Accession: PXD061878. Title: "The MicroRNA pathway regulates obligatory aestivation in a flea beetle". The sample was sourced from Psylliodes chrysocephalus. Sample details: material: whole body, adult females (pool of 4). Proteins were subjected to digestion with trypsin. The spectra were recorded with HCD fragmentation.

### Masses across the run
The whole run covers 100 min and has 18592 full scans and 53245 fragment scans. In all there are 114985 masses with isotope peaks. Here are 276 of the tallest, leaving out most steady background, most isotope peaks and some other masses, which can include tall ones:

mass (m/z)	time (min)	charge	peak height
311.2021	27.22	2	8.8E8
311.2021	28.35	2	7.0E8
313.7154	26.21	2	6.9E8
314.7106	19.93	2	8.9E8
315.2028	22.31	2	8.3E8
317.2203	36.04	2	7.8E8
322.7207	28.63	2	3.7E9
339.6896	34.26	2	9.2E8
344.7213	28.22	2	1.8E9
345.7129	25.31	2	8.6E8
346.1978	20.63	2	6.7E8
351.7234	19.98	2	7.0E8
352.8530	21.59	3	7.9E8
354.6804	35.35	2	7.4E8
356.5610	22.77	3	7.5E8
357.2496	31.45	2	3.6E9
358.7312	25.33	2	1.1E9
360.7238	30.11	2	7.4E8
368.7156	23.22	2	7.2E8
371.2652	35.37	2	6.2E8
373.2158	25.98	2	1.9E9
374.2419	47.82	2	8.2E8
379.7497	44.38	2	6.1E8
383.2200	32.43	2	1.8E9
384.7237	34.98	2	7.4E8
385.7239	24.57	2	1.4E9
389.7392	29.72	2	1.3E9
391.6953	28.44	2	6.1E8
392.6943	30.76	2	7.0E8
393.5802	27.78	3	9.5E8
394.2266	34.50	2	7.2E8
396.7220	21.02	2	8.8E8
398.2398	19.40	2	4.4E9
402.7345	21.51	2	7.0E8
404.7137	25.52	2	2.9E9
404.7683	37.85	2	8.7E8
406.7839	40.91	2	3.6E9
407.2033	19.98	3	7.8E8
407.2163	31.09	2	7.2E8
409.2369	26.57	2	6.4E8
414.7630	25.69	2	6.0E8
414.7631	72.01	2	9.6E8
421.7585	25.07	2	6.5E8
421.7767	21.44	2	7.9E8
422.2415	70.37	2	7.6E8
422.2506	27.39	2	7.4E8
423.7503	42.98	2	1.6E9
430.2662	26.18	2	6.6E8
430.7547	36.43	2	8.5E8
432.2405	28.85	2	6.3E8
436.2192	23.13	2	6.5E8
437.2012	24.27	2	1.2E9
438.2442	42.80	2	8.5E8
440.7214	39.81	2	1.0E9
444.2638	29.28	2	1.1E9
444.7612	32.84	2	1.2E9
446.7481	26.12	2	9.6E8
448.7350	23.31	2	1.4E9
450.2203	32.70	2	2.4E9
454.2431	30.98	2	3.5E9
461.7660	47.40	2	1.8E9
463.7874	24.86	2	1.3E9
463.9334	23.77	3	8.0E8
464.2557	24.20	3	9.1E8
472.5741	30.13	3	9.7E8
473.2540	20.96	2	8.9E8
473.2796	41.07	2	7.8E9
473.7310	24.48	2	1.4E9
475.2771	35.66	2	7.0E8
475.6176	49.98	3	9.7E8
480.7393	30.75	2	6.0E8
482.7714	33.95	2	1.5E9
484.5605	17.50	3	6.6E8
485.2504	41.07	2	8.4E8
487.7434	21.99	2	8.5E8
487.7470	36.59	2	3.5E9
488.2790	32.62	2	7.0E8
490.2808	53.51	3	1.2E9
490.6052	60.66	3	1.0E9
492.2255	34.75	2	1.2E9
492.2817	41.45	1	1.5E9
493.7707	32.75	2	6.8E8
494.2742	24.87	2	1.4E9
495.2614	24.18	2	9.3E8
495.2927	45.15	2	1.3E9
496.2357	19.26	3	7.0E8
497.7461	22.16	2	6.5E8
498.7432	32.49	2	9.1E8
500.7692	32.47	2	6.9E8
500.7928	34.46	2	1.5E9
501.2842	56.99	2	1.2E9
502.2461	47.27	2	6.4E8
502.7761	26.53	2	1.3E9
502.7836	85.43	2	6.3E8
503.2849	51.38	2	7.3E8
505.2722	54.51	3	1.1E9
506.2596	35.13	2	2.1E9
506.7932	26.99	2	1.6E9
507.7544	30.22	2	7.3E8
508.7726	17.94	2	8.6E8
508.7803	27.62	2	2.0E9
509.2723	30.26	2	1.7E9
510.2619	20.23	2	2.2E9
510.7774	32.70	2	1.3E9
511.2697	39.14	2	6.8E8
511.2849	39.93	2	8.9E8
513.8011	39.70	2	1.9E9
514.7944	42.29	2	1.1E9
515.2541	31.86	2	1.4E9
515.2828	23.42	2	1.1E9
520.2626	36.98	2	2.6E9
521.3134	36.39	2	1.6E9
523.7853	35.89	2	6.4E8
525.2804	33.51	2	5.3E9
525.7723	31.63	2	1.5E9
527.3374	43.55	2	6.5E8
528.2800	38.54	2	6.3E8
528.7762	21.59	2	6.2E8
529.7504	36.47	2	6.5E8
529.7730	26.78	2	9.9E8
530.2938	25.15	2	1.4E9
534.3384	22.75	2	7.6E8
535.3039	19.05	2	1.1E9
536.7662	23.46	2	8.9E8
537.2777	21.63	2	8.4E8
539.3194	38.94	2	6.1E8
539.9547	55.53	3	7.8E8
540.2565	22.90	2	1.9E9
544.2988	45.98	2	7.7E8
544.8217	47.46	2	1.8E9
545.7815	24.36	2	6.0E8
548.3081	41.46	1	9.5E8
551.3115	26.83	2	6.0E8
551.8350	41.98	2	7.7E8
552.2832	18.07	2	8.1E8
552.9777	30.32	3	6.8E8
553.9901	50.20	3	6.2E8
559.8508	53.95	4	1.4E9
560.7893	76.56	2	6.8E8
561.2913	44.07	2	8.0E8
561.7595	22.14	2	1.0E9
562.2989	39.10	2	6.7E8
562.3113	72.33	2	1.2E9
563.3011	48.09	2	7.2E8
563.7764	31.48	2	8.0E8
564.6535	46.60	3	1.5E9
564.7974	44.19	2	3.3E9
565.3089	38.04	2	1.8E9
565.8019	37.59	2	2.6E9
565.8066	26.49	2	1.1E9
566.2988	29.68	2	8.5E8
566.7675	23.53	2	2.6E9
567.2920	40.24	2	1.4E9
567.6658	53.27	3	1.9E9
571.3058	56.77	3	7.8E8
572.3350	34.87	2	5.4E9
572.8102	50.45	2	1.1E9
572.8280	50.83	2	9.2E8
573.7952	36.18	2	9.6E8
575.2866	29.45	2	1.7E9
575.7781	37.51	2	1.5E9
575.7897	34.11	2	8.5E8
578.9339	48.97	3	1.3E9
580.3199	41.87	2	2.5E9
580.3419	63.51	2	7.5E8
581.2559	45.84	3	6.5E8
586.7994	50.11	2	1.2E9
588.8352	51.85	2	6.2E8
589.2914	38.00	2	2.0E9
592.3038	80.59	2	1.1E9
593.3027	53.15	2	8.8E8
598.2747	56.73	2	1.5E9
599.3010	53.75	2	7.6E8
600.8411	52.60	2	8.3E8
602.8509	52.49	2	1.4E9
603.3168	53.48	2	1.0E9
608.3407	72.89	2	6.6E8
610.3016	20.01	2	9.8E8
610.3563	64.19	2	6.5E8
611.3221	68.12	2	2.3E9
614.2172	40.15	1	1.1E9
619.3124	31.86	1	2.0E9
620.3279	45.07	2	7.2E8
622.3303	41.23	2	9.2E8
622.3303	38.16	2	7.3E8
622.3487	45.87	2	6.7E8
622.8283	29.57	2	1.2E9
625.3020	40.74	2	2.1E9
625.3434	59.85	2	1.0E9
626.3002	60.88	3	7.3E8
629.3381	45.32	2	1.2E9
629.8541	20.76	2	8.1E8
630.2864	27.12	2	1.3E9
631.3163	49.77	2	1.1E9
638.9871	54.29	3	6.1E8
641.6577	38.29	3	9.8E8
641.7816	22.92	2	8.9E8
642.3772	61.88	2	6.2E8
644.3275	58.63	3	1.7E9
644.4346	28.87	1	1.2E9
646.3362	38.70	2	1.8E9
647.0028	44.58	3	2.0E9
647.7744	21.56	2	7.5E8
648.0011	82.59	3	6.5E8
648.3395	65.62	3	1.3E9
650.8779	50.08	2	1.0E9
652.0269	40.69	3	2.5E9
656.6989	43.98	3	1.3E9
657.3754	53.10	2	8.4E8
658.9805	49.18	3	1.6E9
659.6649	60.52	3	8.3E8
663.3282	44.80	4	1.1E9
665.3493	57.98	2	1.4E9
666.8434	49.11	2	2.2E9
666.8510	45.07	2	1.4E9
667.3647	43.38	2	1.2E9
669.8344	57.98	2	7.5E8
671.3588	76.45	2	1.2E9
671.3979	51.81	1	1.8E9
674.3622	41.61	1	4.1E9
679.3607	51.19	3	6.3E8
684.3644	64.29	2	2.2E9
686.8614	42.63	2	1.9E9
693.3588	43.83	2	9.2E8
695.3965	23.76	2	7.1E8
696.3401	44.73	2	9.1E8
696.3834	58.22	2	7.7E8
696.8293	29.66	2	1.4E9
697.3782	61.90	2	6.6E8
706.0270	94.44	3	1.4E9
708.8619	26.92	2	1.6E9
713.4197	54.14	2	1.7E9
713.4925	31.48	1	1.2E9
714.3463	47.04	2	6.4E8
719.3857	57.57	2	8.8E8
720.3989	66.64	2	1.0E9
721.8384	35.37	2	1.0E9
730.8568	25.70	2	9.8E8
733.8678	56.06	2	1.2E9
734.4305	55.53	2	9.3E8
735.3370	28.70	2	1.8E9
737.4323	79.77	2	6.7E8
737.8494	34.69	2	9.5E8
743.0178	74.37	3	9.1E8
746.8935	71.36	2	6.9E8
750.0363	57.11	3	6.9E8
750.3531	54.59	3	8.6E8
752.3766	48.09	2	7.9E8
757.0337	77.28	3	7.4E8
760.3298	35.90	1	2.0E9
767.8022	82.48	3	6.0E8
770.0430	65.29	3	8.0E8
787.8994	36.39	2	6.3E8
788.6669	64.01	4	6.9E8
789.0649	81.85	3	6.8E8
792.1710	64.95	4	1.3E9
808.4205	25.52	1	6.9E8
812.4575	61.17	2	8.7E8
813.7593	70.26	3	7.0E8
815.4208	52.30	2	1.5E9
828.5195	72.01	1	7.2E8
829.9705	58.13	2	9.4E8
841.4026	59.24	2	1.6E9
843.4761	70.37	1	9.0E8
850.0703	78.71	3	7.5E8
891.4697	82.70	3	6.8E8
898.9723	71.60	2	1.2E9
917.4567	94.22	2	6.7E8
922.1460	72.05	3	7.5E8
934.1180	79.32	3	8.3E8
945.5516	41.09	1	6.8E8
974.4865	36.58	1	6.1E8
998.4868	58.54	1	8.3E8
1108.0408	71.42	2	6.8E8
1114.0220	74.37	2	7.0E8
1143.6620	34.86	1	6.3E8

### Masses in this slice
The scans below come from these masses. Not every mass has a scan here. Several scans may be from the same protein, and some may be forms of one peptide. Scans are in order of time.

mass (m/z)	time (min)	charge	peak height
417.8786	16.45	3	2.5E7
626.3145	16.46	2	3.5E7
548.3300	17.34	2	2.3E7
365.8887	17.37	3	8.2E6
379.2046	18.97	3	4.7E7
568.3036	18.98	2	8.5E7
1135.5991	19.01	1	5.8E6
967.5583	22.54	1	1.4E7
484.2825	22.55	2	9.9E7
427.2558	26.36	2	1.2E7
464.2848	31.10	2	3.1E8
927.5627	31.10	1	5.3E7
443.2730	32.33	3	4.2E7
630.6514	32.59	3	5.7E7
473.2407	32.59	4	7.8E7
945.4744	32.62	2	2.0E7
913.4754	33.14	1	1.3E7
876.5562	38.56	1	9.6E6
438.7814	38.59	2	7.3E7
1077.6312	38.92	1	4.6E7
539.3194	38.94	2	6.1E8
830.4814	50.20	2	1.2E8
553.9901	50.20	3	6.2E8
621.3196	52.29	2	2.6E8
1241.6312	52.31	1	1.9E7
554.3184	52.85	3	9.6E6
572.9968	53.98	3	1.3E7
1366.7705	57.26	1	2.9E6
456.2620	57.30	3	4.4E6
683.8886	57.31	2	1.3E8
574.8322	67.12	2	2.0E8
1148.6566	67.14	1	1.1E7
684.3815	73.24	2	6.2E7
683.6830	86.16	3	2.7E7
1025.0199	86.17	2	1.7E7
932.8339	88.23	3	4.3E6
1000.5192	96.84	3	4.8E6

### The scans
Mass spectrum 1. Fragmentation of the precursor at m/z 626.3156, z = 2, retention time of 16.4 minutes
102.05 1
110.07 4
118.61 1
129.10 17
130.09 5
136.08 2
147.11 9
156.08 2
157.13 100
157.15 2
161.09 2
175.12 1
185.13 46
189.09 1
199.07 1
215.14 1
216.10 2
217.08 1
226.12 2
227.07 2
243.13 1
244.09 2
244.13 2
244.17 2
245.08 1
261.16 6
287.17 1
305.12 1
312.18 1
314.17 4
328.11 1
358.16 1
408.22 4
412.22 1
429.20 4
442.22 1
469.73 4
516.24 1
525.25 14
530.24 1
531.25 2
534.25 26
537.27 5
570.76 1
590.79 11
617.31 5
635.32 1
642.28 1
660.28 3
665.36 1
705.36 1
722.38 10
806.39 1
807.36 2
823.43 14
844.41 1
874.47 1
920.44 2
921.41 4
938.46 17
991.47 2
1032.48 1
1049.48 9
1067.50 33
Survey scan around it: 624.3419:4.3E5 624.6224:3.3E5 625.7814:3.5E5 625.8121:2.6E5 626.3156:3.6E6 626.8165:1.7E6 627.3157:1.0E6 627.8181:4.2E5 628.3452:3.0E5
Identified fragments:
- 147.11: y1+
- 261.16: y2+
- 408.22: y3+
- 537.27: y4+
- 665.36: y5+
- 722.38: y6+
- 823.43: y7+
- 412.22: y7++
- 938.46: y8+
- 469.73: y8++
- 1067.50: y9+
- 534.25: y9++
- 590.79: y10++
- 185.13: b2+
- 314.17: b3+
- 429.20: b4+
- 844.41: b8+
- 991.47: b9+
- 129.10: y1-H2O+
- 130.09: y1-NH3+
- 244.13: y2-NH3+
- 705.36: y6-NH3+
- 920.44: y8-H2O+
- 1049.48: y9-H2O+
- 525.25: y9-H2O++
- 157.13: a2+
- 617.31: precursor-H2O++
- 189.09: DT-CO internal
- 199.07: DT-H2O internal
- 215.14: IE-CO internal
- 217.08: DT internal
- 227.07: ED-H2O internal
- 243.13: IE internal
- 245.08: ED internal
- 287.17: TGK internal
- 358.16: IED internal
- 102.05: E immonium
Proposed sequence: AIEDTGKEFNK, probability 99%

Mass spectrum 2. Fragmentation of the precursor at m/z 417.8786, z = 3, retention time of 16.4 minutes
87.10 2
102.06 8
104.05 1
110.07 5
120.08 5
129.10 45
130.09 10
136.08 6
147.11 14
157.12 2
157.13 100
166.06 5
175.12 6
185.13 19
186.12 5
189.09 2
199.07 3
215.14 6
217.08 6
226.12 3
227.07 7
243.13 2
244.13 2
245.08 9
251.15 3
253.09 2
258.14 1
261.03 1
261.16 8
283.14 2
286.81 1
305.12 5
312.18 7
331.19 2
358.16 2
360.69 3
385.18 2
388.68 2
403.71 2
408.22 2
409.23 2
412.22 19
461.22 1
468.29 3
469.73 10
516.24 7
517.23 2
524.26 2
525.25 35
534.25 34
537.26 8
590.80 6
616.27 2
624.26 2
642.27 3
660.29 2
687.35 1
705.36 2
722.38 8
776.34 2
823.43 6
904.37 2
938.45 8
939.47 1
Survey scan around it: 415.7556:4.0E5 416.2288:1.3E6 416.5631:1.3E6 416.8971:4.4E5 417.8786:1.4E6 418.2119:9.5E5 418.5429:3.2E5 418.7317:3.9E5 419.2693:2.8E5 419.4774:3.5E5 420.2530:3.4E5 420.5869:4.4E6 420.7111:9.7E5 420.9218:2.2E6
The same neutral mass as scan 1, in a different charge state and at about the same time. The peaks in common include that scan's y4+, y6+, y7+, y7++, y8+, y8++, y9++ and y10++.
Identified fragments:
- 147.11: y1+
- 261.16: y2+
- 408.22: y3+
- 537.26: y4+
- 722.38: y6+
- 823.43: y7+
- 412.22: y7++
- 938.45: y8+
- 469.73: y8++
- 534.25: y9++
- 590.80: y10++
- 185.13: b2+
- 129.10: y1-H2O+
- 130.09: y1-NH3+
- 244.13: y2-NH3+
- 705.36: y6-NH3+
- 403.71: y7-NH3++
- 461.22: y8-NH3++
- 525.25: y9-H2O++
- 157.13: a2+
- 186.12: GK internal
- 189.09: DT-CO internal
- 199.07: DT-H2O internal
- 215.14: IE-CO internal
- 217.08: DT internal
- 227.07: ED-H2O internal
- 243.13: IE internal
- 245.08: ED internal
- 258.14: KE internal
- 358.16: IED internal
- 102.06: E immonium
- 120.08: F immonium
Proposed sequence: AIEDTGKEFNK, probability 99%

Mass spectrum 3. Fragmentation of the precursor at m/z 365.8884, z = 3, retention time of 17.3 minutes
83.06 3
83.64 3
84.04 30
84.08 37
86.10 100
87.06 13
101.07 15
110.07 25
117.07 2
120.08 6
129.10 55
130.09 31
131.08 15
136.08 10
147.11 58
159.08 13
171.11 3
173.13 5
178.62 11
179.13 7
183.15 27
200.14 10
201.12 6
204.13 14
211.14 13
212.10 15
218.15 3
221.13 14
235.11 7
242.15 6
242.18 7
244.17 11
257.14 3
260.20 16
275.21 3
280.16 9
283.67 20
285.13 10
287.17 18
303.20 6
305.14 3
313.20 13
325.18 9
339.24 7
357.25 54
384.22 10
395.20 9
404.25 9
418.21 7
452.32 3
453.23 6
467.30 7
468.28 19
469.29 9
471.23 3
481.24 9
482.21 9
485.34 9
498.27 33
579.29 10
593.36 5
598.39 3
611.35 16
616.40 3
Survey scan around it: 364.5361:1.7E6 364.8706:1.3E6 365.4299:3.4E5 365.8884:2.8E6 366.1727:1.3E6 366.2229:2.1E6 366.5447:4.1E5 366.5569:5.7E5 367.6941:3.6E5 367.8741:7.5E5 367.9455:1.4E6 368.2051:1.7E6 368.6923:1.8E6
Identified fragments:
- 147.11: y1+
- 260.20: y2+
- 357.25: y3+
- 179.13: y3++
- 598.39: y5+
- 200.14: b2+
- 287.17: b3+
- 384.22: b4+
- 498.27: b5+
- 611.35: b6+
- 129.10: y1-H2O+
- 130.09: y1-NH3+
- 242.18: y2-H2O+
- 339.24: y3-H2O+
- 467.30: y4-H2O+
- 468.28: y4-NH3+
- 481.24: b5-NH3+
- 131.08: AS-CO internal
- 159.08: AS internal
- 183.15: PL-CO internal
- 211.14: PL internal
- 212.10: PN internal
- 242.15: LQ internal
- 325.18: PNL internal
- 84.04: Q-NH3 immonium
- 84.08: K-NH3 immonium
- 86.10: L/I immonium
- 87.06: N immonium
- 101.07: Q immonium
Proposed sequence: KASPNLQPLK, probability 99%

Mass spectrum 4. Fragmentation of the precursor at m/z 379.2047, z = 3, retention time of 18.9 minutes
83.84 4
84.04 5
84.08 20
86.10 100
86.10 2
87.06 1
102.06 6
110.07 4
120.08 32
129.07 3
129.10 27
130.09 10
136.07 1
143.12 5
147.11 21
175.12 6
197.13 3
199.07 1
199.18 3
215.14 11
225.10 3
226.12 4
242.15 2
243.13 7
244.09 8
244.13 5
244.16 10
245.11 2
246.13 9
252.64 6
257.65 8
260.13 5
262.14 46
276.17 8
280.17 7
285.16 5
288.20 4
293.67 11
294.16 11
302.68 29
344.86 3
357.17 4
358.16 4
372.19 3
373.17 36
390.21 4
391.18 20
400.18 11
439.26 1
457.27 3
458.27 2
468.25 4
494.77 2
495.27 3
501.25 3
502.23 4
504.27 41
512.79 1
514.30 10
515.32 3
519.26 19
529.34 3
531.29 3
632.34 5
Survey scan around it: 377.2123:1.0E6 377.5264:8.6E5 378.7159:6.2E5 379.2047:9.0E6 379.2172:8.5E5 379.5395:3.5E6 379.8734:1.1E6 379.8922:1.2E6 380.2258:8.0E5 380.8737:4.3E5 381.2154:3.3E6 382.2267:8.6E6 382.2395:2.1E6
Identified fragments:
- 147.11: y1+
- 262.14: y2+
- 391.18: y3+
- 504.27: y4+
- 252.64: y4++
- 494.77: y8++
- 276.17: b2+
- 390.21: b3+
- 519.26: b4+
- 260.13: b4++
- 632.34: b5+
- 129.10: y1-H2O+
- 130.09: y1-NH3+
- 244.13: y2-H2O+
- 245.11: y2-NH3+
- 373.17: y3-H2O+
- 501.25: b4-H2O+
- 502.23: b4-NH3+
- 215.14: EI-CO internal
- 243.13: EI internal
- 244.09: NE internal
- 357.17: NEI internal
- 358.16: IED internal
- 372.19: KNE internal
- 84.04: E-H2O immonium
- 84.08: K-NH3 immonium
- 86.10: L/I immonium
- 87.06: N immonium
- 102.06: E immonium
- 120.08: F immonium
Proposed sequence: FKNEIIEDK, probability 99%

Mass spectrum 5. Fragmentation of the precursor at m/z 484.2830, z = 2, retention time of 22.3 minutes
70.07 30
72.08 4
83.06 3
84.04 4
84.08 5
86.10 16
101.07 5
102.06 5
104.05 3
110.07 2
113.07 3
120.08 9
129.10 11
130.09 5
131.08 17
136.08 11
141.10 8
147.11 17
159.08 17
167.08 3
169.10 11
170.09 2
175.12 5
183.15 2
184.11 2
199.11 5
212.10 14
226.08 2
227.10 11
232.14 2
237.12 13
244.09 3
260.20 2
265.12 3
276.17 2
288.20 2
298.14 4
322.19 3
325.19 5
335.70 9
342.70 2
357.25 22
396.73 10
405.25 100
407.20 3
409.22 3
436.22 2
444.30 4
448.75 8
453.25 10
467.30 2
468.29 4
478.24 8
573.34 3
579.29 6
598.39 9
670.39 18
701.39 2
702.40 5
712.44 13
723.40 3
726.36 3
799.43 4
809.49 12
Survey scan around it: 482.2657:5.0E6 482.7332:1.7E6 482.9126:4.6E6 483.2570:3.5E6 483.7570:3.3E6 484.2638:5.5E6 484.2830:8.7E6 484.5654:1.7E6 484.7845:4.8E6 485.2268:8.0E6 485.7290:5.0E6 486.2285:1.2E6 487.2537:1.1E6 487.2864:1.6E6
Relative to scan 3, this peptide measures about 128.09 Da lighter. The peaks in common include that scan's y1+, y2+, y3+ and y5+. Moved by the same mass: scan 3's b3+ to 159.08 (b2+ here).
Identified fragments:
- 147.11: y1+
- 260.20: y2+
- 357.25: y3+
- 598.39: y5+
- 712.44: y6+
- 809.49: y7+
- 405.25: y7++
- 159.08: b2+
- 129.10: y1-H2O+
- 130.09: y1-NH3+
- 467.30: y4-H2O+
- 396.73: y7-NH3++
- 131.08: a2+
- 184.11: PN-CO internal
- 212.10: PN internal
- 325.19: PNL internal
- 453.25: PNLQ internal
- 70.07: P immonium
- 84.04: Q-NH3 immonium
- 84.08: K-NH3 immonium
- 86.10: L/I immonium
- 101.07: Q immonium
Proposed sequence: ASPNLQPLK, probability 99%
Further peaks fit a co-eluting peptide: ENFTAMTR/2 at m/z 485.23, with y1+ 175.12, b2+ 244.09, y2+ 276.17, y3+ 407.20, y4+ 478.24, y5+ 579.29, y6+ 726.36

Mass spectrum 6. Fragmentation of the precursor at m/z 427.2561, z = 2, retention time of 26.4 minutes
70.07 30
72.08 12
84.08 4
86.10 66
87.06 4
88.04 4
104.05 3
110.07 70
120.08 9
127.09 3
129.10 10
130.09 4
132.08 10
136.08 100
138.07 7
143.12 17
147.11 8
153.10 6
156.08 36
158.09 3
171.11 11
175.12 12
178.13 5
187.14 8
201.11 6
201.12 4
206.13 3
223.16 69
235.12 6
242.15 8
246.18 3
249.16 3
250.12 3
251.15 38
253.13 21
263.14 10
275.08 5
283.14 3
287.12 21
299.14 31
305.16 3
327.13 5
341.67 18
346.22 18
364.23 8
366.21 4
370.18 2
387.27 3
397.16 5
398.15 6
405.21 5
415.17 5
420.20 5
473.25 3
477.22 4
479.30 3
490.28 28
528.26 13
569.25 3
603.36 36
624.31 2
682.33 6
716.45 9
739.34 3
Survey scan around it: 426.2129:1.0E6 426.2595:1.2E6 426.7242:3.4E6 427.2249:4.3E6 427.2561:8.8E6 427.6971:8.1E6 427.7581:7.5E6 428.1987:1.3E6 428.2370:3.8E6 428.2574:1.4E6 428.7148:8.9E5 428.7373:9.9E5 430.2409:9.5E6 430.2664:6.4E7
Identified fragments:
- 175.12: y1+
- 490.28: y4+
- 603.36: y5+
- 716.45: y6+
- 251.15: b2+
- 364.23: b3+
- 158.09: y1-NH3+
- 305.16: y2-NH3+
- 473.25: y4-NH3+
- 346.22: b3-H2O+
- 223.16: a2+
- 70.07: P immonium
- 86.10: L/I immonium
- 110.07: H immonium
- 120.08: F immonium
Proposed sequence: HIIPAFR, probability 50%

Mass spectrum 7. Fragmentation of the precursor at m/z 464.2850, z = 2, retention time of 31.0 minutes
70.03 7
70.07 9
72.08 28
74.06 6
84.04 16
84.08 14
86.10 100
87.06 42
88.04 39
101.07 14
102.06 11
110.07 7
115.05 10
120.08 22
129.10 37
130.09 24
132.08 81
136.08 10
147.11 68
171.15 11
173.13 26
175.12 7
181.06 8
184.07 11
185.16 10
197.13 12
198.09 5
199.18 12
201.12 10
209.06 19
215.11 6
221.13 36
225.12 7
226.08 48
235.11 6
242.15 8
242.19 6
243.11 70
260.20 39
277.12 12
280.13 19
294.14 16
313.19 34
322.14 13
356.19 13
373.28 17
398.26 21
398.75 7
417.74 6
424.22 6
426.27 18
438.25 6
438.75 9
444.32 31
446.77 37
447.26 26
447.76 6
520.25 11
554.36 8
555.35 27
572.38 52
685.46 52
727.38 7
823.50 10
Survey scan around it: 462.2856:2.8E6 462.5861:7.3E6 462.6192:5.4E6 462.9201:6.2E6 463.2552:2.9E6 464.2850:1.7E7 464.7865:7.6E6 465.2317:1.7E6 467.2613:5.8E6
Identified fragments:
- 147.11: y1+
- 260.20: y2+
- 373.28: y3+
- 444.32: y4+
- 572.38: y5+
- 685.46: y6+
- 243.11: b2+
- 356.19: b3+
- 129.10: y1-H2O+
- 130.09: y1-NH3+
- 242.19: y2-H2O+
- 555.35: y5-NH3+
- 398.75: y7-NH3++
- 226.08: b2-NH3+
- 87.06: a1+
- 215.11: a2+
- 242.15: QI internal
- 313.19: IQA internal
- 426.27: IQAL internal
- 84.04: Q-NH3 immonium
- 84.08: K-NH3 immonium
- 86.10: L/I immonium
- 101.07: Q immonium
Proposed sequence: NQIQALLK, probability 99%

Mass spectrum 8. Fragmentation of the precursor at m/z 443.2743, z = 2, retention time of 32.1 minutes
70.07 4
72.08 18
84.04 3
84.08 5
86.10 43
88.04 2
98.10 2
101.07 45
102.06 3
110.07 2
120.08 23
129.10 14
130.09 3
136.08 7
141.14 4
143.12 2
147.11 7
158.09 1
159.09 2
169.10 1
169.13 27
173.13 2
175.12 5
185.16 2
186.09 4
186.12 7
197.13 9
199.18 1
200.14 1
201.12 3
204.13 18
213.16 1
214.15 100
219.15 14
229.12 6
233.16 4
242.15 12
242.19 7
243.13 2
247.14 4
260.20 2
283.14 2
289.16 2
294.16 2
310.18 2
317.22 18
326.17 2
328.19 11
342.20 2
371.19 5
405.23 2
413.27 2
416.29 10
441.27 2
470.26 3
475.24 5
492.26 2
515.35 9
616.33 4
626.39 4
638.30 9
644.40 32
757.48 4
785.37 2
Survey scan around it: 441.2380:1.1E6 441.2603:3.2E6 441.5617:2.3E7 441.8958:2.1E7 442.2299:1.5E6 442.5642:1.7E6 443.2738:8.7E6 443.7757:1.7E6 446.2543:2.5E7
Identified fragments:
- 147.11: y1+
- 204.13: y2+
- 317.22: y3+
- 416.29: y4+
- 515.35: y5+
- 644.40: y6+
- 757.48: y7+
- 242.15: b2+
- 371.19: b3+
- 470.26: b4+
- 129.10: y1-H2O+
- 130.09: y1-NH3+
- 186.12: y2-H2O+
- 626.39: y6-H2O+
- 101.07: a1+
- 214.15: a2+
- 185.16: VL-CO internal
- 201.12: EV-CO internal
- 213.16: VL internal
- 229.12: EV internal
- 310.18: EVV-H2O internal
- 328.19: EVV internal
- 342.20: IEV internal
- 441.27: IEVV internal
- 72.08: V immonium
- 84.04: E-H2O immonium
- 84.08: K-NH3 immonium
- 86.10: L/I immonium
- 102.06: E immonium
Proposed sequence: [+57.0215]-AIEVVLGK, probability 90%

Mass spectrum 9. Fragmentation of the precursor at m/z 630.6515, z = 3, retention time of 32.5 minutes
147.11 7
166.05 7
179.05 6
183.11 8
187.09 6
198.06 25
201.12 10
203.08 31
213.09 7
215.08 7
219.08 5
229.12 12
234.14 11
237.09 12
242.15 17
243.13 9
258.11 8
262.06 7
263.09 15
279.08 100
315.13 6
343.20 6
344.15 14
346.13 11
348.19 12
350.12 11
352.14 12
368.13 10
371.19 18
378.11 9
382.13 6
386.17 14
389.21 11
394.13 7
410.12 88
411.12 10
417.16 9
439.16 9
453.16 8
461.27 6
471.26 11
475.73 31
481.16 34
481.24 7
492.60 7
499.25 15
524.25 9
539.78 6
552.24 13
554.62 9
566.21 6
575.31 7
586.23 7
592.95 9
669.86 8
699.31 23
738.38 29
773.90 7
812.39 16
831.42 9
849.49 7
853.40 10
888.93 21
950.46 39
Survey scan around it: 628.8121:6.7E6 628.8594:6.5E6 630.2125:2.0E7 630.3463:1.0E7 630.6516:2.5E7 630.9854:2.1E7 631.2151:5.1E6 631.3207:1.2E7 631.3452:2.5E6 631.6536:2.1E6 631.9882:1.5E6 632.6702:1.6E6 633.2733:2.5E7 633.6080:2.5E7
Identified fragments:
- 147.11: y1+
- 234.14: y2+
- 348.19: y3+
- 461.27: y4+
- 575.31: y5+
- 738.38: y6+
- 853.40: y7+
- 950.46: y8+
- 475.73: y8++
- 539.78: y9++
- 669.86: y11++
- 773.90: y13++
- 831.42: y14++
- 554.62: y14+++
- 888.93: y15++
- 592.95: y15+++
- 229.12: b2+
- 344.15: b3+
- 552.24: b5+
- 699.31: b6+
- 812.39: b7+
- 201.12: a2+
- 524.25: a5+
- 439.16: DDAH internal
Proposed sequence: LDDAHFLKPDYNINSK, probability 99%

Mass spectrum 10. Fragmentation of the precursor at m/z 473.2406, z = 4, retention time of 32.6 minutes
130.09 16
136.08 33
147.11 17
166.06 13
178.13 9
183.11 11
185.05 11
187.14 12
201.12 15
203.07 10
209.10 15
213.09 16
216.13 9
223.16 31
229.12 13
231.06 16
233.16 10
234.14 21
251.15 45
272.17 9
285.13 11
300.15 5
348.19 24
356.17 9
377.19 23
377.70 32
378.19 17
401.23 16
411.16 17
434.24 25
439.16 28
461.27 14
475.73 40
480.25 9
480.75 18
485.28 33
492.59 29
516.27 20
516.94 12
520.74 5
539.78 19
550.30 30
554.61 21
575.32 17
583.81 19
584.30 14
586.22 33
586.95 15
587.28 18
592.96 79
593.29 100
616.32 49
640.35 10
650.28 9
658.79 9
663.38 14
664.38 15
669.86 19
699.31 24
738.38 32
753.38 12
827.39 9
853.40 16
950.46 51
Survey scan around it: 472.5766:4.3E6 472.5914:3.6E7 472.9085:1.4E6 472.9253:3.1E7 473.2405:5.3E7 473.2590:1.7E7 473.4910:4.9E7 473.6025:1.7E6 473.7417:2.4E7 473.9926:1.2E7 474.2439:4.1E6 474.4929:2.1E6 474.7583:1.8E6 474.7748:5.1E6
Same neutral mass as scan 9, in a different charge state and at about the same time. Shared peaks include that scan's y6+, y7+, y8+, y8++, y9++, y11++, y14+++ and y15+++.
Identified fragments:
- 147.11: y1+
- 234.14: y2+
- 348.19: y3+
- 461.27: y4+
- 575.32: y5+
- 738.38: y6+
- 853.40: y7+
- 950.46: y8+
- 475.73: y8++
- 539.78: y9++
- 669.86: y11++
- 492.59: y12+++
- 516.27: y13+++
- 554.61: y14+++
- 592.96: y15+++
- 229.12: b2+
- 699.31: b6+
- 130.09: y1-NH3+
- 216.13: y2-H2O+
- 201.12: a2+
- 356.17: AHF internal
- 439.16: DDAH internal
- 136.08: Y immonium
- 593.29: y15+++ iso1
Proposed sequence: LDDAHFLKPDYNINSK, probability 99%
Further peaks fit a co-eluting peptide: HLALDIHMVNPR/3 at m/z 472.59, with b2+ 251.15, y2+ 272.17, y4+ 485.28, b5+ 550.30, y5+ 616.32, b6+ 663.38, y6+ 753.38

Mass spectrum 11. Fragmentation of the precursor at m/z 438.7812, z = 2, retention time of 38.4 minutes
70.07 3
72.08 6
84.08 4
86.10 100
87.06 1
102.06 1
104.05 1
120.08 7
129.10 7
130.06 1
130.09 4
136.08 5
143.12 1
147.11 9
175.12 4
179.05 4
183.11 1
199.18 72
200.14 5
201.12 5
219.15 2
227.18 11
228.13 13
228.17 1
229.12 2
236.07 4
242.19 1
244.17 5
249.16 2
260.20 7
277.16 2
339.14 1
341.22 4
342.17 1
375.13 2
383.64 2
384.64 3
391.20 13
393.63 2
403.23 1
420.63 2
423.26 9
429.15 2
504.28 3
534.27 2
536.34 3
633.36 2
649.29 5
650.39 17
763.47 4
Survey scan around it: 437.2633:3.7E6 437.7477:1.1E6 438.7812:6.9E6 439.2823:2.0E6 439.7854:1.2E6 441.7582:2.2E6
Identified fragments:
- 147.11: y1+
- 260.20: y2+
- 423.26: y3+
- 536.34: y4+
- 650.39: y5+
- 763.47: y6+
- 227.18: b2+
- 341.22: b3+
- 129.10: y1-H2O+
- 130.09: y1-NH3+
- 242.19: y2-H2O+
- 633.36: y5-NH3+
- 199.18: a2+
- 200.14: IN-CO internal
- 228.13: IN internal
- 249.16: IY-CO internal
- 277.16: IY internal
- 391.20: NIY internal
- 504.28: INIY internal
- 84.08: K-NH3 immonium
- 86.10: L/I immonium
- 87.06: N immonium
- 136.08: Y immonium
Proposed sequence: LINIYIK, probability 98%

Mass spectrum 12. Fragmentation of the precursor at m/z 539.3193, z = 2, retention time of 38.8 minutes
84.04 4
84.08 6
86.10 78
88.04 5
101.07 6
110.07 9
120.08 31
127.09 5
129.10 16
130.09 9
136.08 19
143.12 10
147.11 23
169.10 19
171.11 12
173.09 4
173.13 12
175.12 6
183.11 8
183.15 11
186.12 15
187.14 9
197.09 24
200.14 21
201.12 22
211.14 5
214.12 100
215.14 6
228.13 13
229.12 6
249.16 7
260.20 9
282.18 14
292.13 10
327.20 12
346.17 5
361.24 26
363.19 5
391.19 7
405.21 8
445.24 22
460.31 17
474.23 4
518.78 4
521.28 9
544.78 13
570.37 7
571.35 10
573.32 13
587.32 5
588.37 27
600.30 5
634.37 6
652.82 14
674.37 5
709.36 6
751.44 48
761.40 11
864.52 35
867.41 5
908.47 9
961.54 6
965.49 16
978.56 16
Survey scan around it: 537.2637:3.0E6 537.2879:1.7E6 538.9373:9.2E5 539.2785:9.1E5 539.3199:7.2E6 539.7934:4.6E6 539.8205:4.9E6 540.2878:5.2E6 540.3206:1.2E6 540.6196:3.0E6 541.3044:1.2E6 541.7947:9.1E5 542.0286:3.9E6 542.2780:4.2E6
Identified fragments:
- 147.11: y1+
- 260.20: y2+
- 361.24: y3+
- 460.31: y4+
- 588.37: y5+
- 751.44: y6+
- 864.52: y7+
- 978.56: y8+
- 214.12: b2+
- 327.20: b3+
- 129.10: y1-H2O+
- 130.09: y1-NH3+
- 570.37: y5-H2O+
- 571.35: y5-NH3+
- 961.54: y8-NH3+
- 197.09: b2-NH3+
- 186.12: a2+
- 173.13: VT-CO internal
- 183.11: VT-H2O internal
- 200.14: NL-CO internal
- 201.12: VT internal
- 228.13: NL internal
- 292.13: YQ internal
- 405.21: LYQ internal
- 84.04: Q-NH3 immonium
- 84.08: K-NH3 immonium
- 86.10: L/I immonium
- 101.07: Q immonium
- 136.08: Y immonium
Proposed sequence: VNLYQVTLK, probability 99%

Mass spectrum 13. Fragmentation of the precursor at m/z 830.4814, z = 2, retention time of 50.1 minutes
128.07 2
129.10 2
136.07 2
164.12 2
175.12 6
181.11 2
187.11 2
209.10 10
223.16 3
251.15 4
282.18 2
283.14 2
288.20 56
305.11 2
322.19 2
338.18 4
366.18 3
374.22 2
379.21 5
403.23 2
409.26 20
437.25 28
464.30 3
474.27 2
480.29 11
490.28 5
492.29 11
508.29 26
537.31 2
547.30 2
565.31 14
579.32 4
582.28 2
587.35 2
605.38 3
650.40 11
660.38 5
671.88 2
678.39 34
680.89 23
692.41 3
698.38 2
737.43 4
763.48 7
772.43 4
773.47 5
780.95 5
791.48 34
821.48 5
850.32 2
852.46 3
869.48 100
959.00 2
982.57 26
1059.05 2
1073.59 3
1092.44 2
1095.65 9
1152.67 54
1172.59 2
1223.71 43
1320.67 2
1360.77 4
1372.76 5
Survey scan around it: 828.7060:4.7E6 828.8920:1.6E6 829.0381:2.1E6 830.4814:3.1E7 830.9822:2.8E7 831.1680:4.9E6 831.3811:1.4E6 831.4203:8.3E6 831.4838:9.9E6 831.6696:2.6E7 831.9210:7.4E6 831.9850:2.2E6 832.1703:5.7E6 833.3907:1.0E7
Identified fragments:
- 175.12: y1+
- 288.20: y2+
- 403.23: y3+
- 474.27: y4+
- 587.35: y5+
- 772.43: y7+
- 869.48: y8+
- 982.57: y9+
- 1095.65: y10+
- 1152.67: y11+
- 1223.71: y12+
- 1360.77: y13+
- 680.89: y13++
- 737.43: y14++
- 780.95: y15++
- 187.11: b2+
- 437.25: b4+
- 508.29: b5+
- 565.31: b6+
- 678.39: b7+
- 791.48: b8+
- 537.31: b11++
- 1372.76: b14+
- 698.38: y6-NH3+
- 852.46: y8-NH3+
- 671.88: y13-H2O++
- 282.18: b3-H2O+
- 490.28: b5-H2O+
- 547.30: b6-H2O+
- 660.38: b7-H2O+
- 773.47: b8-H2O+
- 480.29: a5+
- 650.40: a7+
- 763.48: a8+
- 821.48: precursor-H2O++
- 181.11: HA-CO internal
- 209.10: HA internal
- 223.16: LH-CO internal
- 251.15: LH internal
- 283.14: PGQ internal
- 322.19: LHA internal
- 338.18: SLH internal
- 379.21: LHAG internal
Proposed sequence: VSLHAGLIPGQIADLR, probability 99%

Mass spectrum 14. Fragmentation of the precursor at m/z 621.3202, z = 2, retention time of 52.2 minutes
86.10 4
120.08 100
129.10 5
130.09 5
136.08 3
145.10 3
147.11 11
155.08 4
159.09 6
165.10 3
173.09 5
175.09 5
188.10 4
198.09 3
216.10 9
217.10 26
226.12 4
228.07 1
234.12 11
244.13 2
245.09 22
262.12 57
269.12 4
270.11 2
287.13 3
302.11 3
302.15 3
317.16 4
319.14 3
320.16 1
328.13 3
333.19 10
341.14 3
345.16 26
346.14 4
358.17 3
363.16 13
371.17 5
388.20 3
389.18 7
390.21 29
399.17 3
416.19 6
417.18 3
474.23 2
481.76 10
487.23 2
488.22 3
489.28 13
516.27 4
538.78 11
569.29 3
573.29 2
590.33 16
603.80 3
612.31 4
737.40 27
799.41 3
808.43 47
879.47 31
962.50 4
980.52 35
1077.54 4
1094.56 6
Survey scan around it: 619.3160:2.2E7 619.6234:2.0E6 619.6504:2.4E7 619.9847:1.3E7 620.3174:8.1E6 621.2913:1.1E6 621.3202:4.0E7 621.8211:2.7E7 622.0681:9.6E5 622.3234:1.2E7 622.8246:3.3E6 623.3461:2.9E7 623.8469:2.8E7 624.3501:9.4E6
Identified fragments:
- 147.11: y1+
- 333.19: y2+
- 390.21: y3+
- 489.28: y4+
- 590.33: y5+
- 737.40: y6+
- 808.43: y7+
- 879.47: y8+
- 980.52: y9+
- 1094.56: y10+
- 262.12: b2+
- 363.16: b3+
- 129.10: y1-H2O+
- 130.09: y1-NH3+
- 962.50: y9-H2O+
- 481.76: y9-H2O++
- 1077.54: y10-NH3+
- 538.78: y10-H2O++
- 245.09: b2-NH3+
- 345.16: b3-H2O+
- 416.19: b4-H2O+
- 417.18: b4-NH3+
- 487.23: b5-H2O+
- 488.22: b5-NH3+
- 234.12: a2+
- 612.31: precursor-H2O++
- 145.10: TA-CO internal
- 155.08: TA-H2O internal
- 173.09: TA internal
- 188.10: NT-CO internal
- 198.09: NT-H2O internal
- 216.10: NT internal
- 226.12: TAA-H2O internal
- 244.13: TAA internal
- 269.12: NTA-H2O internal
- 287.13: NTA internal
- 302.15: AFT-H2O internal
- 320.16: AFT internal
- 358.17: NTAA internal
- 120.08: F immonium
- 159.09: W immonium
Proposed sequence: FNTAAFTVGWK, probability 99%

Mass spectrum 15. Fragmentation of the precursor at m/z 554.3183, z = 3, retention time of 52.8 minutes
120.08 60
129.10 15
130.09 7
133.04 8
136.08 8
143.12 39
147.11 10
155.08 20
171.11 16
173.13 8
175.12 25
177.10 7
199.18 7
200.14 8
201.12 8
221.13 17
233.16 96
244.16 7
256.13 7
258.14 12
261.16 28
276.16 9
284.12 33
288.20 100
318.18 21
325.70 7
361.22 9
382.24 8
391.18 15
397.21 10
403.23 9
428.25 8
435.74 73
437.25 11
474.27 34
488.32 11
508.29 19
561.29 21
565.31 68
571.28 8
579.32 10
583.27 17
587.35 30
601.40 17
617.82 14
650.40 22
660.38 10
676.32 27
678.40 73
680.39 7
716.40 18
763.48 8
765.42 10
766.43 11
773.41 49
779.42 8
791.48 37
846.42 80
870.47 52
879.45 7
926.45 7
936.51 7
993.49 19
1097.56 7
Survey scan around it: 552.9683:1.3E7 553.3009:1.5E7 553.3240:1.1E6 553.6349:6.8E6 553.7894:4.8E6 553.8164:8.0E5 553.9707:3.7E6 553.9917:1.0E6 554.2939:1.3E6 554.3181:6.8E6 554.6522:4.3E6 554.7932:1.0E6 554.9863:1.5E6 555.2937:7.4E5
Against scan 13, this peptide measures about 0.98 Da heavier. The peaks in common include that scan's b6+, b7+, b8+, y1+, y2+, y3+, y4+ and y5+. Shifted by that mass: that scan's y7+ to 773.41, y8+ to 870.47.
Identified fragments:
- 175.12: y1+
- 288.20: y2+
- 403.23: y3+
- 474.27: y4+
- 587.35: y5+
- 716.40: y6+
- 773.41: y7+
- 870.47: y8+
- 435.74: y8++
- 437.25: b4+
- 508.29: b5+
- 565.31: b6+
- 678.40: b7+
- 791.48: b8+
- 660.38: b7-H2O+
- 650.40: a7+
- 763.48: a8+
- 143.12: GL-CO internal
- 155.08: PG internal
- 171.11: GL internal
- 173.13: SL-CO internal
- 201.12: SL internal
- 284.12: PGQ[+0.9840] internal
- 397.21: IPGQ[+0.9840] internal
- 583.27: PGQ[+0.9840]IAD internal
Proposed sequence: VSLHAGLIPGQ[+0.9840]IADLR, probability 99%

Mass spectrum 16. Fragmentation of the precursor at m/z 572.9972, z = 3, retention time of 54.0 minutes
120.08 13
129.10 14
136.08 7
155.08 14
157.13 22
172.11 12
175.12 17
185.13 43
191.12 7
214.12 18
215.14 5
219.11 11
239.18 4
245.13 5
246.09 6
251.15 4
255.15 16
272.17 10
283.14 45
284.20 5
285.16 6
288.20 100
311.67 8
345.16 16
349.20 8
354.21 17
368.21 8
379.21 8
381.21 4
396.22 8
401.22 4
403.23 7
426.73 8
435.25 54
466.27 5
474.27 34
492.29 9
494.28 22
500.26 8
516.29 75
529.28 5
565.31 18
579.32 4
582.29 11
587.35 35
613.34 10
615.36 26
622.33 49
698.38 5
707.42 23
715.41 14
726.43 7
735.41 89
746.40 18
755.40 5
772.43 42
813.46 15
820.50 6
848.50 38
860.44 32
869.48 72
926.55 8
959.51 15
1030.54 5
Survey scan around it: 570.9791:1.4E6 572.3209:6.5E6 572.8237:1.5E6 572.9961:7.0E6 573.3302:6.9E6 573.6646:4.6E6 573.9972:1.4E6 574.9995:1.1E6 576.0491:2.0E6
Relative to scan 13, this peptide measures about 57.02 Da heavier. Shared peaks include scan 13's y1+, y2+, y3+, y4+, y5+, y7+ and y8+. Moved by the same mass: that scan's b4+ to 494.28, b5+ to 565.31, b6+ to 622.33, b7+ to 735.41, b8+ to 848.50.
Identified fragments:
- 175.12: y1+
- 288.20: y2+
- 403.23: y3+
- 474.27: y4+
- 587.35: y5+
- 715.41: y6+
- 772.43: y7+
- 869.48: y8+
- 435.25: y8++
- 494.28: b4+
- 565.31: b5+
- 622.33: b6+
- 311.67: b6++
- 735.41: b7+
- 368.21: b7++
- 848.50: b8+
- 698.38: y6-NH3+
- 349.20: y6-H2O++
- 755.40: y7-NH3+
- 426.73: y8-NH3++
- 129.10: a1+
- 466.27: a4+
- 707.42: a7+
- 820.50: a8+
- 155.08: PG internal
- 157.13: IA-CO internal
- 185.13: IA internal
- 251.15: LH internal
- 283.14: PGQ internal
- 284.20: GLI internal
- 379.21: LHAG internal
- 396.22: IPGQ internal
- 582.29: PGQIAD internal
Proposed sequence: [+57.0215]-VSLHAGLIPGQIADLR, probability 60% / VSLH[+57.0215]AGLIPGQIADLR, probability 10%
Localization is not certain.

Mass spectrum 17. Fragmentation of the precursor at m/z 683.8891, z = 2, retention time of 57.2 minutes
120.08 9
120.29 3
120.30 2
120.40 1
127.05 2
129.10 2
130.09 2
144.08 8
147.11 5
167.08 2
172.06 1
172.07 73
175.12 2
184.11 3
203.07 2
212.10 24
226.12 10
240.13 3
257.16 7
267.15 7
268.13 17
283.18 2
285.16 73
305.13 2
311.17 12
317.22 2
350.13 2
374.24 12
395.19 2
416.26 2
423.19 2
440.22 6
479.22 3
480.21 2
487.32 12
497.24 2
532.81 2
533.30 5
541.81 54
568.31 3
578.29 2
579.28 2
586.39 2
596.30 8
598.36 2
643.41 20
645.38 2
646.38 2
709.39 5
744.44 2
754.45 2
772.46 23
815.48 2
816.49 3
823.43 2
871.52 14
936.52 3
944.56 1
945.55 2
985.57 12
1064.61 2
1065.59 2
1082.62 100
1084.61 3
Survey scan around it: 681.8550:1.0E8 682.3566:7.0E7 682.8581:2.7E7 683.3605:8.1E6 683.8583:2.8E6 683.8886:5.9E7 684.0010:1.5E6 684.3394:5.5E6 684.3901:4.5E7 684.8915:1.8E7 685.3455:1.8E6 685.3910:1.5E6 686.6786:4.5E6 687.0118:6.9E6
Identified fragments:
- 147.11: y1+
- 317.22: y3+
- 374.24: y4+
- 487.32: y5+
- 586.39: y6+
- 643.41: y7+
- 772.46: y8+
- 871.52: y9+
- 985.57: y10+
- 1082.62: y11+
- 541.81: y11++
- 598.36: y12++
- 172.07: b2+
- 285.16: b3+
- 129.10: y1-H2O+
- 130.09: y1-NH3+
- 754.45: y8-H2O+
- 1064.61: y11-H2O+
- 1065.59: y11-NH3+
- 532.81: y11-H2O++
- 533.30: y11-NH3++
- 267.15: b3-H2O+
- 268.13: b3-NH3+
- 479.22: b5-NH3+
- 578.29: b6-NH3+
- 144.08: a2+
- 257.16: a3+
- 184.11: PN-CO internal
- 212.10: PN internal
- 311.17: PNV internal
- 440.22: PNVE internal
- 497.24: PNVEG internal
- 596.30: PNVEGV internal
Proposed sequence: NGLPNVEGVIGGLK, probability 99%

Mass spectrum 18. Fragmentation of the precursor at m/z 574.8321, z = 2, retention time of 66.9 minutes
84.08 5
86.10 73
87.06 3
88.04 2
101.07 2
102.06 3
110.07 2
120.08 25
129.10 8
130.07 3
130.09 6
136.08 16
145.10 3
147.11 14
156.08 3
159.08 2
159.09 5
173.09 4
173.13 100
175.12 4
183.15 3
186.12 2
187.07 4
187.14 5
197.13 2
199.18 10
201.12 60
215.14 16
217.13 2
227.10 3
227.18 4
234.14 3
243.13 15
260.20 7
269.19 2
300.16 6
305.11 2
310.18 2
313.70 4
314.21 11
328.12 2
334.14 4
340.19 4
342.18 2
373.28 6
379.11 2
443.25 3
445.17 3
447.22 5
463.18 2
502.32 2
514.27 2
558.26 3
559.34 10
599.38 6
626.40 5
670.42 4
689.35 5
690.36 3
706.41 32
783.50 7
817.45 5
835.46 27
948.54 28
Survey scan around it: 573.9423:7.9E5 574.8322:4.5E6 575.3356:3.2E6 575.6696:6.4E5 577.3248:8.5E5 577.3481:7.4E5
Identified fragments:
- 147.11: y1+
- 260.20: y2+
- 373.28: y3+
- 502.32: y4+
- 559.34: y5+
- 706.41: y6+
- 835.46: y7+
- 948.54: y8+
- 201.12: b2+
- 314.21: b3+
- 443.25: b4+
- 129.10: y1-H2O+
- 130.09: y1-NH3+
- 817.45: y7-H2O+
- 173.13: a2+
- 159.08: GE-CO internal
- 187.07: GE internal
- 199.18: LL-CO internal
- 215.14: LE-CO internal
- 227.18: LL internal
- 243.13: LE internal
- 300.16: GEL internal
- 334.14: EFG internal
- 447.22: LEFG internal
- 463.18: EFGE internal
- 84.08: K-NH3 immonium
- 86.10: L/I immonium
- 102.06: E immonium
- 120.08: F immonium
Proposed sequence: SLLEFGELIK, probability 99%

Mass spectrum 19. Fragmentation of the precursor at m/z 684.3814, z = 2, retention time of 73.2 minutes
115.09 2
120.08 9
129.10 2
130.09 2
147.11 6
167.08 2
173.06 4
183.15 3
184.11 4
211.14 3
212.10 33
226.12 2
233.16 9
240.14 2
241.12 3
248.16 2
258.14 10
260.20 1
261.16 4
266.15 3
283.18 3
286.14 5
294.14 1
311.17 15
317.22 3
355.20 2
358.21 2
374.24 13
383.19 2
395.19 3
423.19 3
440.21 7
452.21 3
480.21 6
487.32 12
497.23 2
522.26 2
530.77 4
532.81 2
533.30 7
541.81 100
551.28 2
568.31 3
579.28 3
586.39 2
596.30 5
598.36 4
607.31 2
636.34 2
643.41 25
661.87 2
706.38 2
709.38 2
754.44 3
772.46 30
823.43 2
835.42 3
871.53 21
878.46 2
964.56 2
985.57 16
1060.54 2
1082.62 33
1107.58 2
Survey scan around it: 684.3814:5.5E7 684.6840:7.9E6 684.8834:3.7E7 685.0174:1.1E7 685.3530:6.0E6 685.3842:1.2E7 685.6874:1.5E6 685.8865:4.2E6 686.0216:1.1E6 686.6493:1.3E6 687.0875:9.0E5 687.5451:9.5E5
Relative to scan 17, the neutral mass is about 0.98 Da heavier. Recurring here: that scan's y6+, y7+, y8+, y9+, y10+, y11+, y11++ and y12++. Moved by the same mass: scan 17's b2+ to 173.06, b3+ to 286.14.
Identified fragments:
- 147.11: y1+
- 260.20: y2+
- 317.22: y3+
- 374.24: y4+
- 487.32: y5+
- 586.39: y6+
- 643.41: y7+
- 772.46: y8+
- 871.53: y9+
- 985.57: y10+
- 1082.62: y11+
- 541.81: y11++
- 598.36: y12++
- 173.06: b2+
- 286.14: b3+
- 383.19: b4+
- 497.23: b5+
- 596.30: b6+
- 129.10: y1-H2O+
- 130.09: y1-NH3+
- 754.44: y8-H2O+
- 532.81: y11-H2O++
- 533.30: y11-NH3++
- 480.21: b5-NH3+
- 579.28: b6-NH3+
- 258.14: a3+
- 568.31: a6+
- 183.15: LP-CO internal
- 184.11: PN-CO internal
- 211.14: LP internal
- 212.10: PN internal
- 311.17: PNV internal
- 440.21: PNVE internal
Proposed sequence: N[+0.9840]GLPNVEGVIGGLK, probability 98%

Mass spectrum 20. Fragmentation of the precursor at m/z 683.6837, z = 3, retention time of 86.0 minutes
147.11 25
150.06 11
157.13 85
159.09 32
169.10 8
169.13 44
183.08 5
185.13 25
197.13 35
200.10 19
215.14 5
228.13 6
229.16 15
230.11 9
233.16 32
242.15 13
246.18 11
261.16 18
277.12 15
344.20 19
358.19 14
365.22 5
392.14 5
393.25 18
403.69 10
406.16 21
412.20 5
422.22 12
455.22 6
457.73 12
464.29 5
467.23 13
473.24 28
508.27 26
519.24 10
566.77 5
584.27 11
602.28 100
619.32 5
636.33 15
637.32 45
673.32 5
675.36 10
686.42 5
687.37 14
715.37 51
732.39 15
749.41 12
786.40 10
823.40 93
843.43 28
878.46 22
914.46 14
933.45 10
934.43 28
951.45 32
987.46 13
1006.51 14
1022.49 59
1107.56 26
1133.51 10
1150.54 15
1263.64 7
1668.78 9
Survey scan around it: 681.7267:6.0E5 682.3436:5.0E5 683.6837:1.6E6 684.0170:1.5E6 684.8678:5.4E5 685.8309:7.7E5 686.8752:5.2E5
Identified fragments:
- 147.11: y1+
- 246.18: y2+
- 393.25: y3+
- 197.13: y3++
- 508.27: y4+
- 637.32: y5+
- 823.40: y6+
- 412.20: y6++
- 951.45: y7+
- 1022.49: y8+
- 1150.54: y9+
- 1263.64: y10+
- 1668.78: y13+
- 185.13: b2+
- 786.40: b7+
- 229.16: y2-NH3+
- 619.32: y5-H2O+
- 403.69: y6-NH3++
- 933.45: y7-H2O+
- 934.43: y7-NH3+
- 467.23: y7-H2O++
- 1133.51: y9-NH3+
- 566.77: y9-H2O++
- 157.13: a2+
- 200.10: QA internal
- 242.15: LQ internal
- 277.12: FE internal
- 344.20: PVF internal
- 392.14: EDF internal
- 406.16: FEE internal
- 473.24: PVFE internal
- 519.24: FEEL internal
- 602.28: PVFEE internal
- 715.37: PVFEEL internal
- 159.09: W immonium
Proposed sequence: AIPVFEELQAQWEDFVK, probability 99%
Further peaks fit a co-eluting peptide: FLTQEIFDNLK/2 at m/z 684.36, with b2+ 261.16, y5+ 636.33, b6+ 732.39, y6+ 749.41, y7+ 878.46, y9+ 1107.56

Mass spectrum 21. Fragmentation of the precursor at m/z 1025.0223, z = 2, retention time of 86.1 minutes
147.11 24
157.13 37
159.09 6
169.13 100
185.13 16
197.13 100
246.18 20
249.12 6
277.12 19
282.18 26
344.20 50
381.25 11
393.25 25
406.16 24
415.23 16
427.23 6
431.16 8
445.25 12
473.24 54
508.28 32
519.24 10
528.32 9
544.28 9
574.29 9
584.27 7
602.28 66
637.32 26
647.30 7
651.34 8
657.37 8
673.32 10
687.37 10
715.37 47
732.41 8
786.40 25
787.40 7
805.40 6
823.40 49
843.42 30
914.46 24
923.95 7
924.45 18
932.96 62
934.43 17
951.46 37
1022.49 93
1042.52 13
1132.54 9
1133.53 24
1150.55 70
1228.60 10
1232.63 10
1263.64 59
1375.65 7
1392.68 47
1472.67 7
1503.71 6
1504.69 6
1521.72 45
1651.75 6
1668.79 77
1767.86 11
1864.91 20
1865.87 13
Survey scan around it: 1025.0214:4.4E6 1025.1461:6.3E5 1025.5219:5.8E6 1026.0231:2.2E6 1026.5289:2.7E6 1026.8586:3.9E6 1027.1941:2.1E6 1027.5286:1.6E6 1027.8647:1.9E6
The same neutral mass as scan 20, at another charge and at about the same time. Shared peaks include that scan's y4+, y5+, y6+, y7+, y8+, y9+, y10+ and y13+.
Identified fragments:
- 147.11: y1+
- 246.18: y2+
- 393.25: y3+
- 508.28: y4+
- 637.32: y5+
- 823.40: y6+
- 951.46: y7+
- 1022.49: y8+
- 1150.55: y9+
- 1263.64: y10+
- 1392.68: y11+
- 1521.72: y12+
- 1668.79: y13+
- 1767.86: y14+
- 1864.91: y15+
- 932.96: y15++
- 185.13: b2+
- 282.18: b3+
- 381.25: b4+
- 528.32: b5+
- 657.37: b6+
- 786.40: b7+
- 934.43: y7-NH3+
- 1132.54: y9-H2O+
- 1133.53: y9-NH3+
- 1375.65: y11-NH3+
- 1503.71: y12-H2O+
- 1504.69: y12-NH3+
- 1651.75: y13-NH3+
- 923.95: y15-H2O++
- 924.45: y15-NH3++
- 157.13: a2+
- 169.13: PV-CO internal
- 197.13: PV internal
- 249.12: FE-CO internal
- 277.12: FE internal
- 344.20: PVF internal
- 406.16: FEE internal
- 431.16: WED internal
- 473.24: PVFE internal
- 519.24: FEEL internal
- 602.28: PVFEE internal
- 715.37: PVFEEL internal
- 159.09: W immonium
Proposed sequence: AIPVFEELQAQWEDFVK, probability 99%

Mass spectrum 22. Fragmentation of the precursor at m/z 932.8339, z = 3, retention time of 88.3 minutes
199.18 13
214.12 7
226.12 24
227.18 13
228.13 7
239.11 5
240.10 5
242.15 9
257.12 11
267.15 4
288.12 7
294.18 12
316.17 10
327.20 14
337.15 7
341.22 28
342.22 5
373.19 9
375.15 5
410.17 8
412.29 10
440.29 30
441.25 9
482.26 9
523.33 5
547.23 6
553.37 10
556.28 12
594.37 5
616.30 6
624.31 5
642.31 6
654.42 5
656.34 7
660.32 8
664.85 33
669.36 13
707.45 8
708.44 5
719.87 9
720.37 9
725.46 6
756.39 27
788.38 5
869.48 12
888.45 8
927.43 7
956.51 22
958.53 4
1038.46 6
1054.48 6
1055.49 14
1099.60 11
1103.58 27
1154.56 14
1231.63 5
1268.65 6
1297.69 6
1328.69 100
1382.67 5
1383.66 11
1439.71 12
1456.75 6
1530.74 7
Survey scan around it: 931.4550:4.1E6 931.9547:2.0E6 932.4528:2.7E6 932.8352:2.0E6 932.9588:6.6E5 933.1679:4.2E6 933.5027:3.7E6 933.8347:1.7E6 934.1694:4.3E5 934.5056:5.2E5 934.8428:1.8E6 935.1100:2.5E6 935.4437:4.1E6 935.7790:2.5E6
Identified fragments:
- 294.18: y2+
- 441.25: y3+
- 556.28: y4+
- 669.36: y5+
- 756.39: y6+
- 869.48: y7+
- 956.51: y8+
- 1103.58: y9+
- 1231.63: y10+
- 1328.69: y11+
- 664.85: y11++
- 1456.75: y12+
- 227.18: b2+
- 341.22: b3+
- 440.29: b4+
- 553.37: b5+
- 654.42: b6+
- 725.46: b7+
- 1099.60: b11+
- 656.34: y11-NH3++
- 1439.71: y12-NH3+
- 719.87: y12-H2O++
- 707.45: b7-H2O+
- 199.18: a2+
- 412.29: a4+
- 214.12: NV internal
- 226.12: QP internal
- 228.13: LN internal
- 242.15: LQ internal
- 257.12: QQ internal
- 288.12: TAD internal
- 327.20: LNV internal
- 373.19: PQF internal
- 375.15: STAD internal
- 410.17: DFF internal
- 720.37: y12-H2O++ iso1
Proposed sequence: ILNVLTASTADLQQPQFSLSLDFFK, probability 99%

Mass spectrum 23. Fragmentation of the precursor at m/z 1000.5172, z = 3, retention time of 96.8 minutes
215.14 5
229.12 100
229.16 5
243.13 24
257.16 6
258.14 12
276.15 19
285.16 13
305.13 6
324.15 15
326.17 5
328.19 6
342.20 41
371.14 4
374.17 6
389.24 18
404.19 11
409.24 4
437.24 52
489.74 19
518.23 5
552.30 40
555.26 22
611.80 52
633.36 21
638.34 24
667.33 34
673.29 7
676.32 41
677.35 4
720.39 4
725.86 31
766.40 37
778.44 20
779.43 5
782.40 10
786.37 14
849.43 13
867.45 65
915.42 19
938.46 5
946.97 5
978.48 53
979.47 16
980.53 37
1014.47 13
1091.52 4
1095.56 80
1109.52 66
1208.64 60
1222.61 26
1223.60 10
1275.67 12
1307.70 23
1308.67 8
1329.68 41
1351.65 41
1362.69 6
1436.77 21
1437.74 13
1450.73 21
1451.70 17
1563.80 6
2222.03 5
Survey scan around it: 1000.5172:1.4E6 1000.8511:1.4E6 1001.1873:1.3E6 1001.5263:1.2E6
Identified fragments:
- 276.15: y2+
- 389.24: y3+
- 552.30: y4+
- 667.33: y5+
- 766.40: y6+
- 867.45: y7+
- 980.53: y8+
- 1095.56: y9+
- 1208.64: y10+
- 1307.70: y11+
- 1436.77: y12+
- 1329.68: y23++
- 229.12: b2+
- 342.20: b3+
- 778.44: b7+
- 1450.73: b13+
- 1563.80: b14+
- 258.14: y2-H2O+
- 849.43: y7-H2O+
- 215.14: LT internal
- 243.13: EI internal
- 324.15: PPE internal
- 328.19: VID internal
- 374.17: EMI internal
- 437.24: IPPE internal
- 633.36: PPEIPV internal
- 673.29: PVSEEM internal
Proposed sequence: DLIPPEIPVSEEMIEVIDLTVDYIEK, probability 99%

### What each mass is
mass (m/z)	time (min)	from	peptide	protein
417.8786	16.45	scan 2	AIEDTGKEFNK	Apolipophorin (A0A9P0CET2)
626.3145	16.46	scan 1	AIEDTGKEFNK	Apolipophorin (A0A9P0CET2)
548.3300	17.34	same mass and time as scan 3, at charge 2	KASPNLQPLK	Apolipophorin (A0A9P0CET2)
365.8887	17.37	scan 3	KASPNLQPLK	Apolipophorin (A0A9P0CET2)
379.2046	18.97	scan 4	FKNEIIEDK	Apolipophorin (A0A9P0CET2)
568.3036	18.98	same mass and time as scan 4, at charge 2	FKNEIIEDK	Apolipophorin (A0A9P0CET2)
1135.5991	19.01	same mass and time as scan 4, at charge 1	FKNEIIEDK	Apolipophorin (A0A9P0CET2)
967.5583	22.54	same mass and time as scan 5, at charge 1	ASPNLQPLK	Apolipophorin (A0A9P0CET2)
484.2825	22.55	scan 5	ASPNLQPLK	Apolipophorin (A0A9P0CET2)
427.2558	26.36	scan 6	HIIPAFR (only a guess)	Apolipophorin (A0A9P0CET2), if the peptide is right
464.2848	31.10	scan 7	NQIQALLK	Apolipophorin (A0A9P0CET2)
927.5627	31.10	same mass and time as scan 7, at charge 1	NQIQALLK	Apolipophorin (A0A9P0CET2)
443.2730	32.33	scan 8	[+57.0215]-AIEVVLGK	Apolipophorin (A0A9P0CET2)
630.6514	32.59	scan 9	LDDAHFLKPDYNINSK	Apolipophorin (A0A9P0CET2)
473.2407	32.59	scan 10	LDDAHFLKPDYNINSK	Apolipophorin (A0A9P0CET2)
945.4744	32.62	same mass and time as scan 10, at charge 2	LDDAHFLKPDYNINSK	Apolipophorin (A0A9P0CET2)
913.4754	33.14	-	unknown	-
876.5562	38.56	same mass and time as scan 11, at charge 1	LINIYIK	Apolipophorin (A0A9P0CET2)
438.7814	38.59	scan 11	LINIYIK	Apolipophorin (A0A9P0CET2)
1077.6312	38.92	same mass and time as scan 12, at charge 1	VNLYQVTLK	Apolipophorin (A0A9P0CET2)
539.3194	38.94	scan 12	VNLYQVTLK	Apolipophorin (A0A9P0CET2)
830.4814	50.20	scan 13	VSLHAGLIPGQIADLR	Apolipophorin (A0A9P0CET2)
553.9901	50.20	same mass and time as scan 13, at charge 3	VSLHAGLIPGQIADLR	Apolipophorin (A0A9P0CET2)
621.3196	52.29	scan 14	FNTAAFTVGWK	Apolipophorin (A0A9P0CET2)
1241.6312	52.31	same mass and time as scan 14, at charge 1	FNTAAFTVGWK	Apolipophorin (A0A9P0CET2)
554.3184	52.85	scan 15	VSLHAGLIPGQ[+0.9840]IADLR	Apolipophorin (A0A9P0CET2)
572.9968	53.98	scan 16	[+57.0215]-VSLHAGLIPGQIADLR (uncertain)	Apolipophorin (A0A9P0CET2), if the peptide is right
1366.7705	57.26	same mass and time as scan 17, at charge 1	NGLPNVEGVIGGLK	Apolipophorin (A0A9P0CET2)
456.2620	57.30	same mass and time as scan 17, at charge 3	NGLPNVEGVIGGLK	Apolipophorin (A0A9P0CET2)
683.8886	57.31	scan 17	NGLPNVEGVIGGLK	Apolipophorin (A0A9P0CET2)
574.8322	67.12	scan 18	SLLEFGELIK	Apolipophorin (A0A9P0CET2)
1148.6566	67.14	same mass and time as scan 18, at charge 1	SLLEFGELIK	Apolipophorin (A0A9P0CET2)
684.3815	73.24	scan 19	N[+0.9840]GLPNVEGVIGGLK	Apolipophorin (A0A9P0CET2)
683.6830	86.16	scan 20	AIPVFEELQAQWEDFVK	Apolipophorin (A0A9P0CET2)
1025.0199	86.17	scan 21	AIPVFEELQAQWEDFVK	Apolipophorin (A0A9P0CET2)
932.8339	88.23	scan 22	ILNVLTASTADLQQPQFSLSLDFFK	Apolipophorin (A0A9P0CET2)
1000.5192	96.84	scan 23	DLIPPEIPVSEEMIEVIDLTVDYIEK	Apolipophorin (A0A9P0CET2)

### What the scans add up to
- Scans 1, 2, 3, 4, 5, 7, 8, 9, 10, 11, 12, 13, 14, 15, 17, 18, 19, 20, 21, 22 and 23: 16 peptides of Apolipophorin (PSYICH_LOCUS3168, A0A9P0CET2). These scans cover residues 2369-2379, 2386-2401, 2411-2443, 2446-2464, 2479-2488, 2498-2516, 2645-2675, 2683-2708, 2724-2730 and 2735-2759 of its 3356 residues. Scans 6 and 16 may belong here too.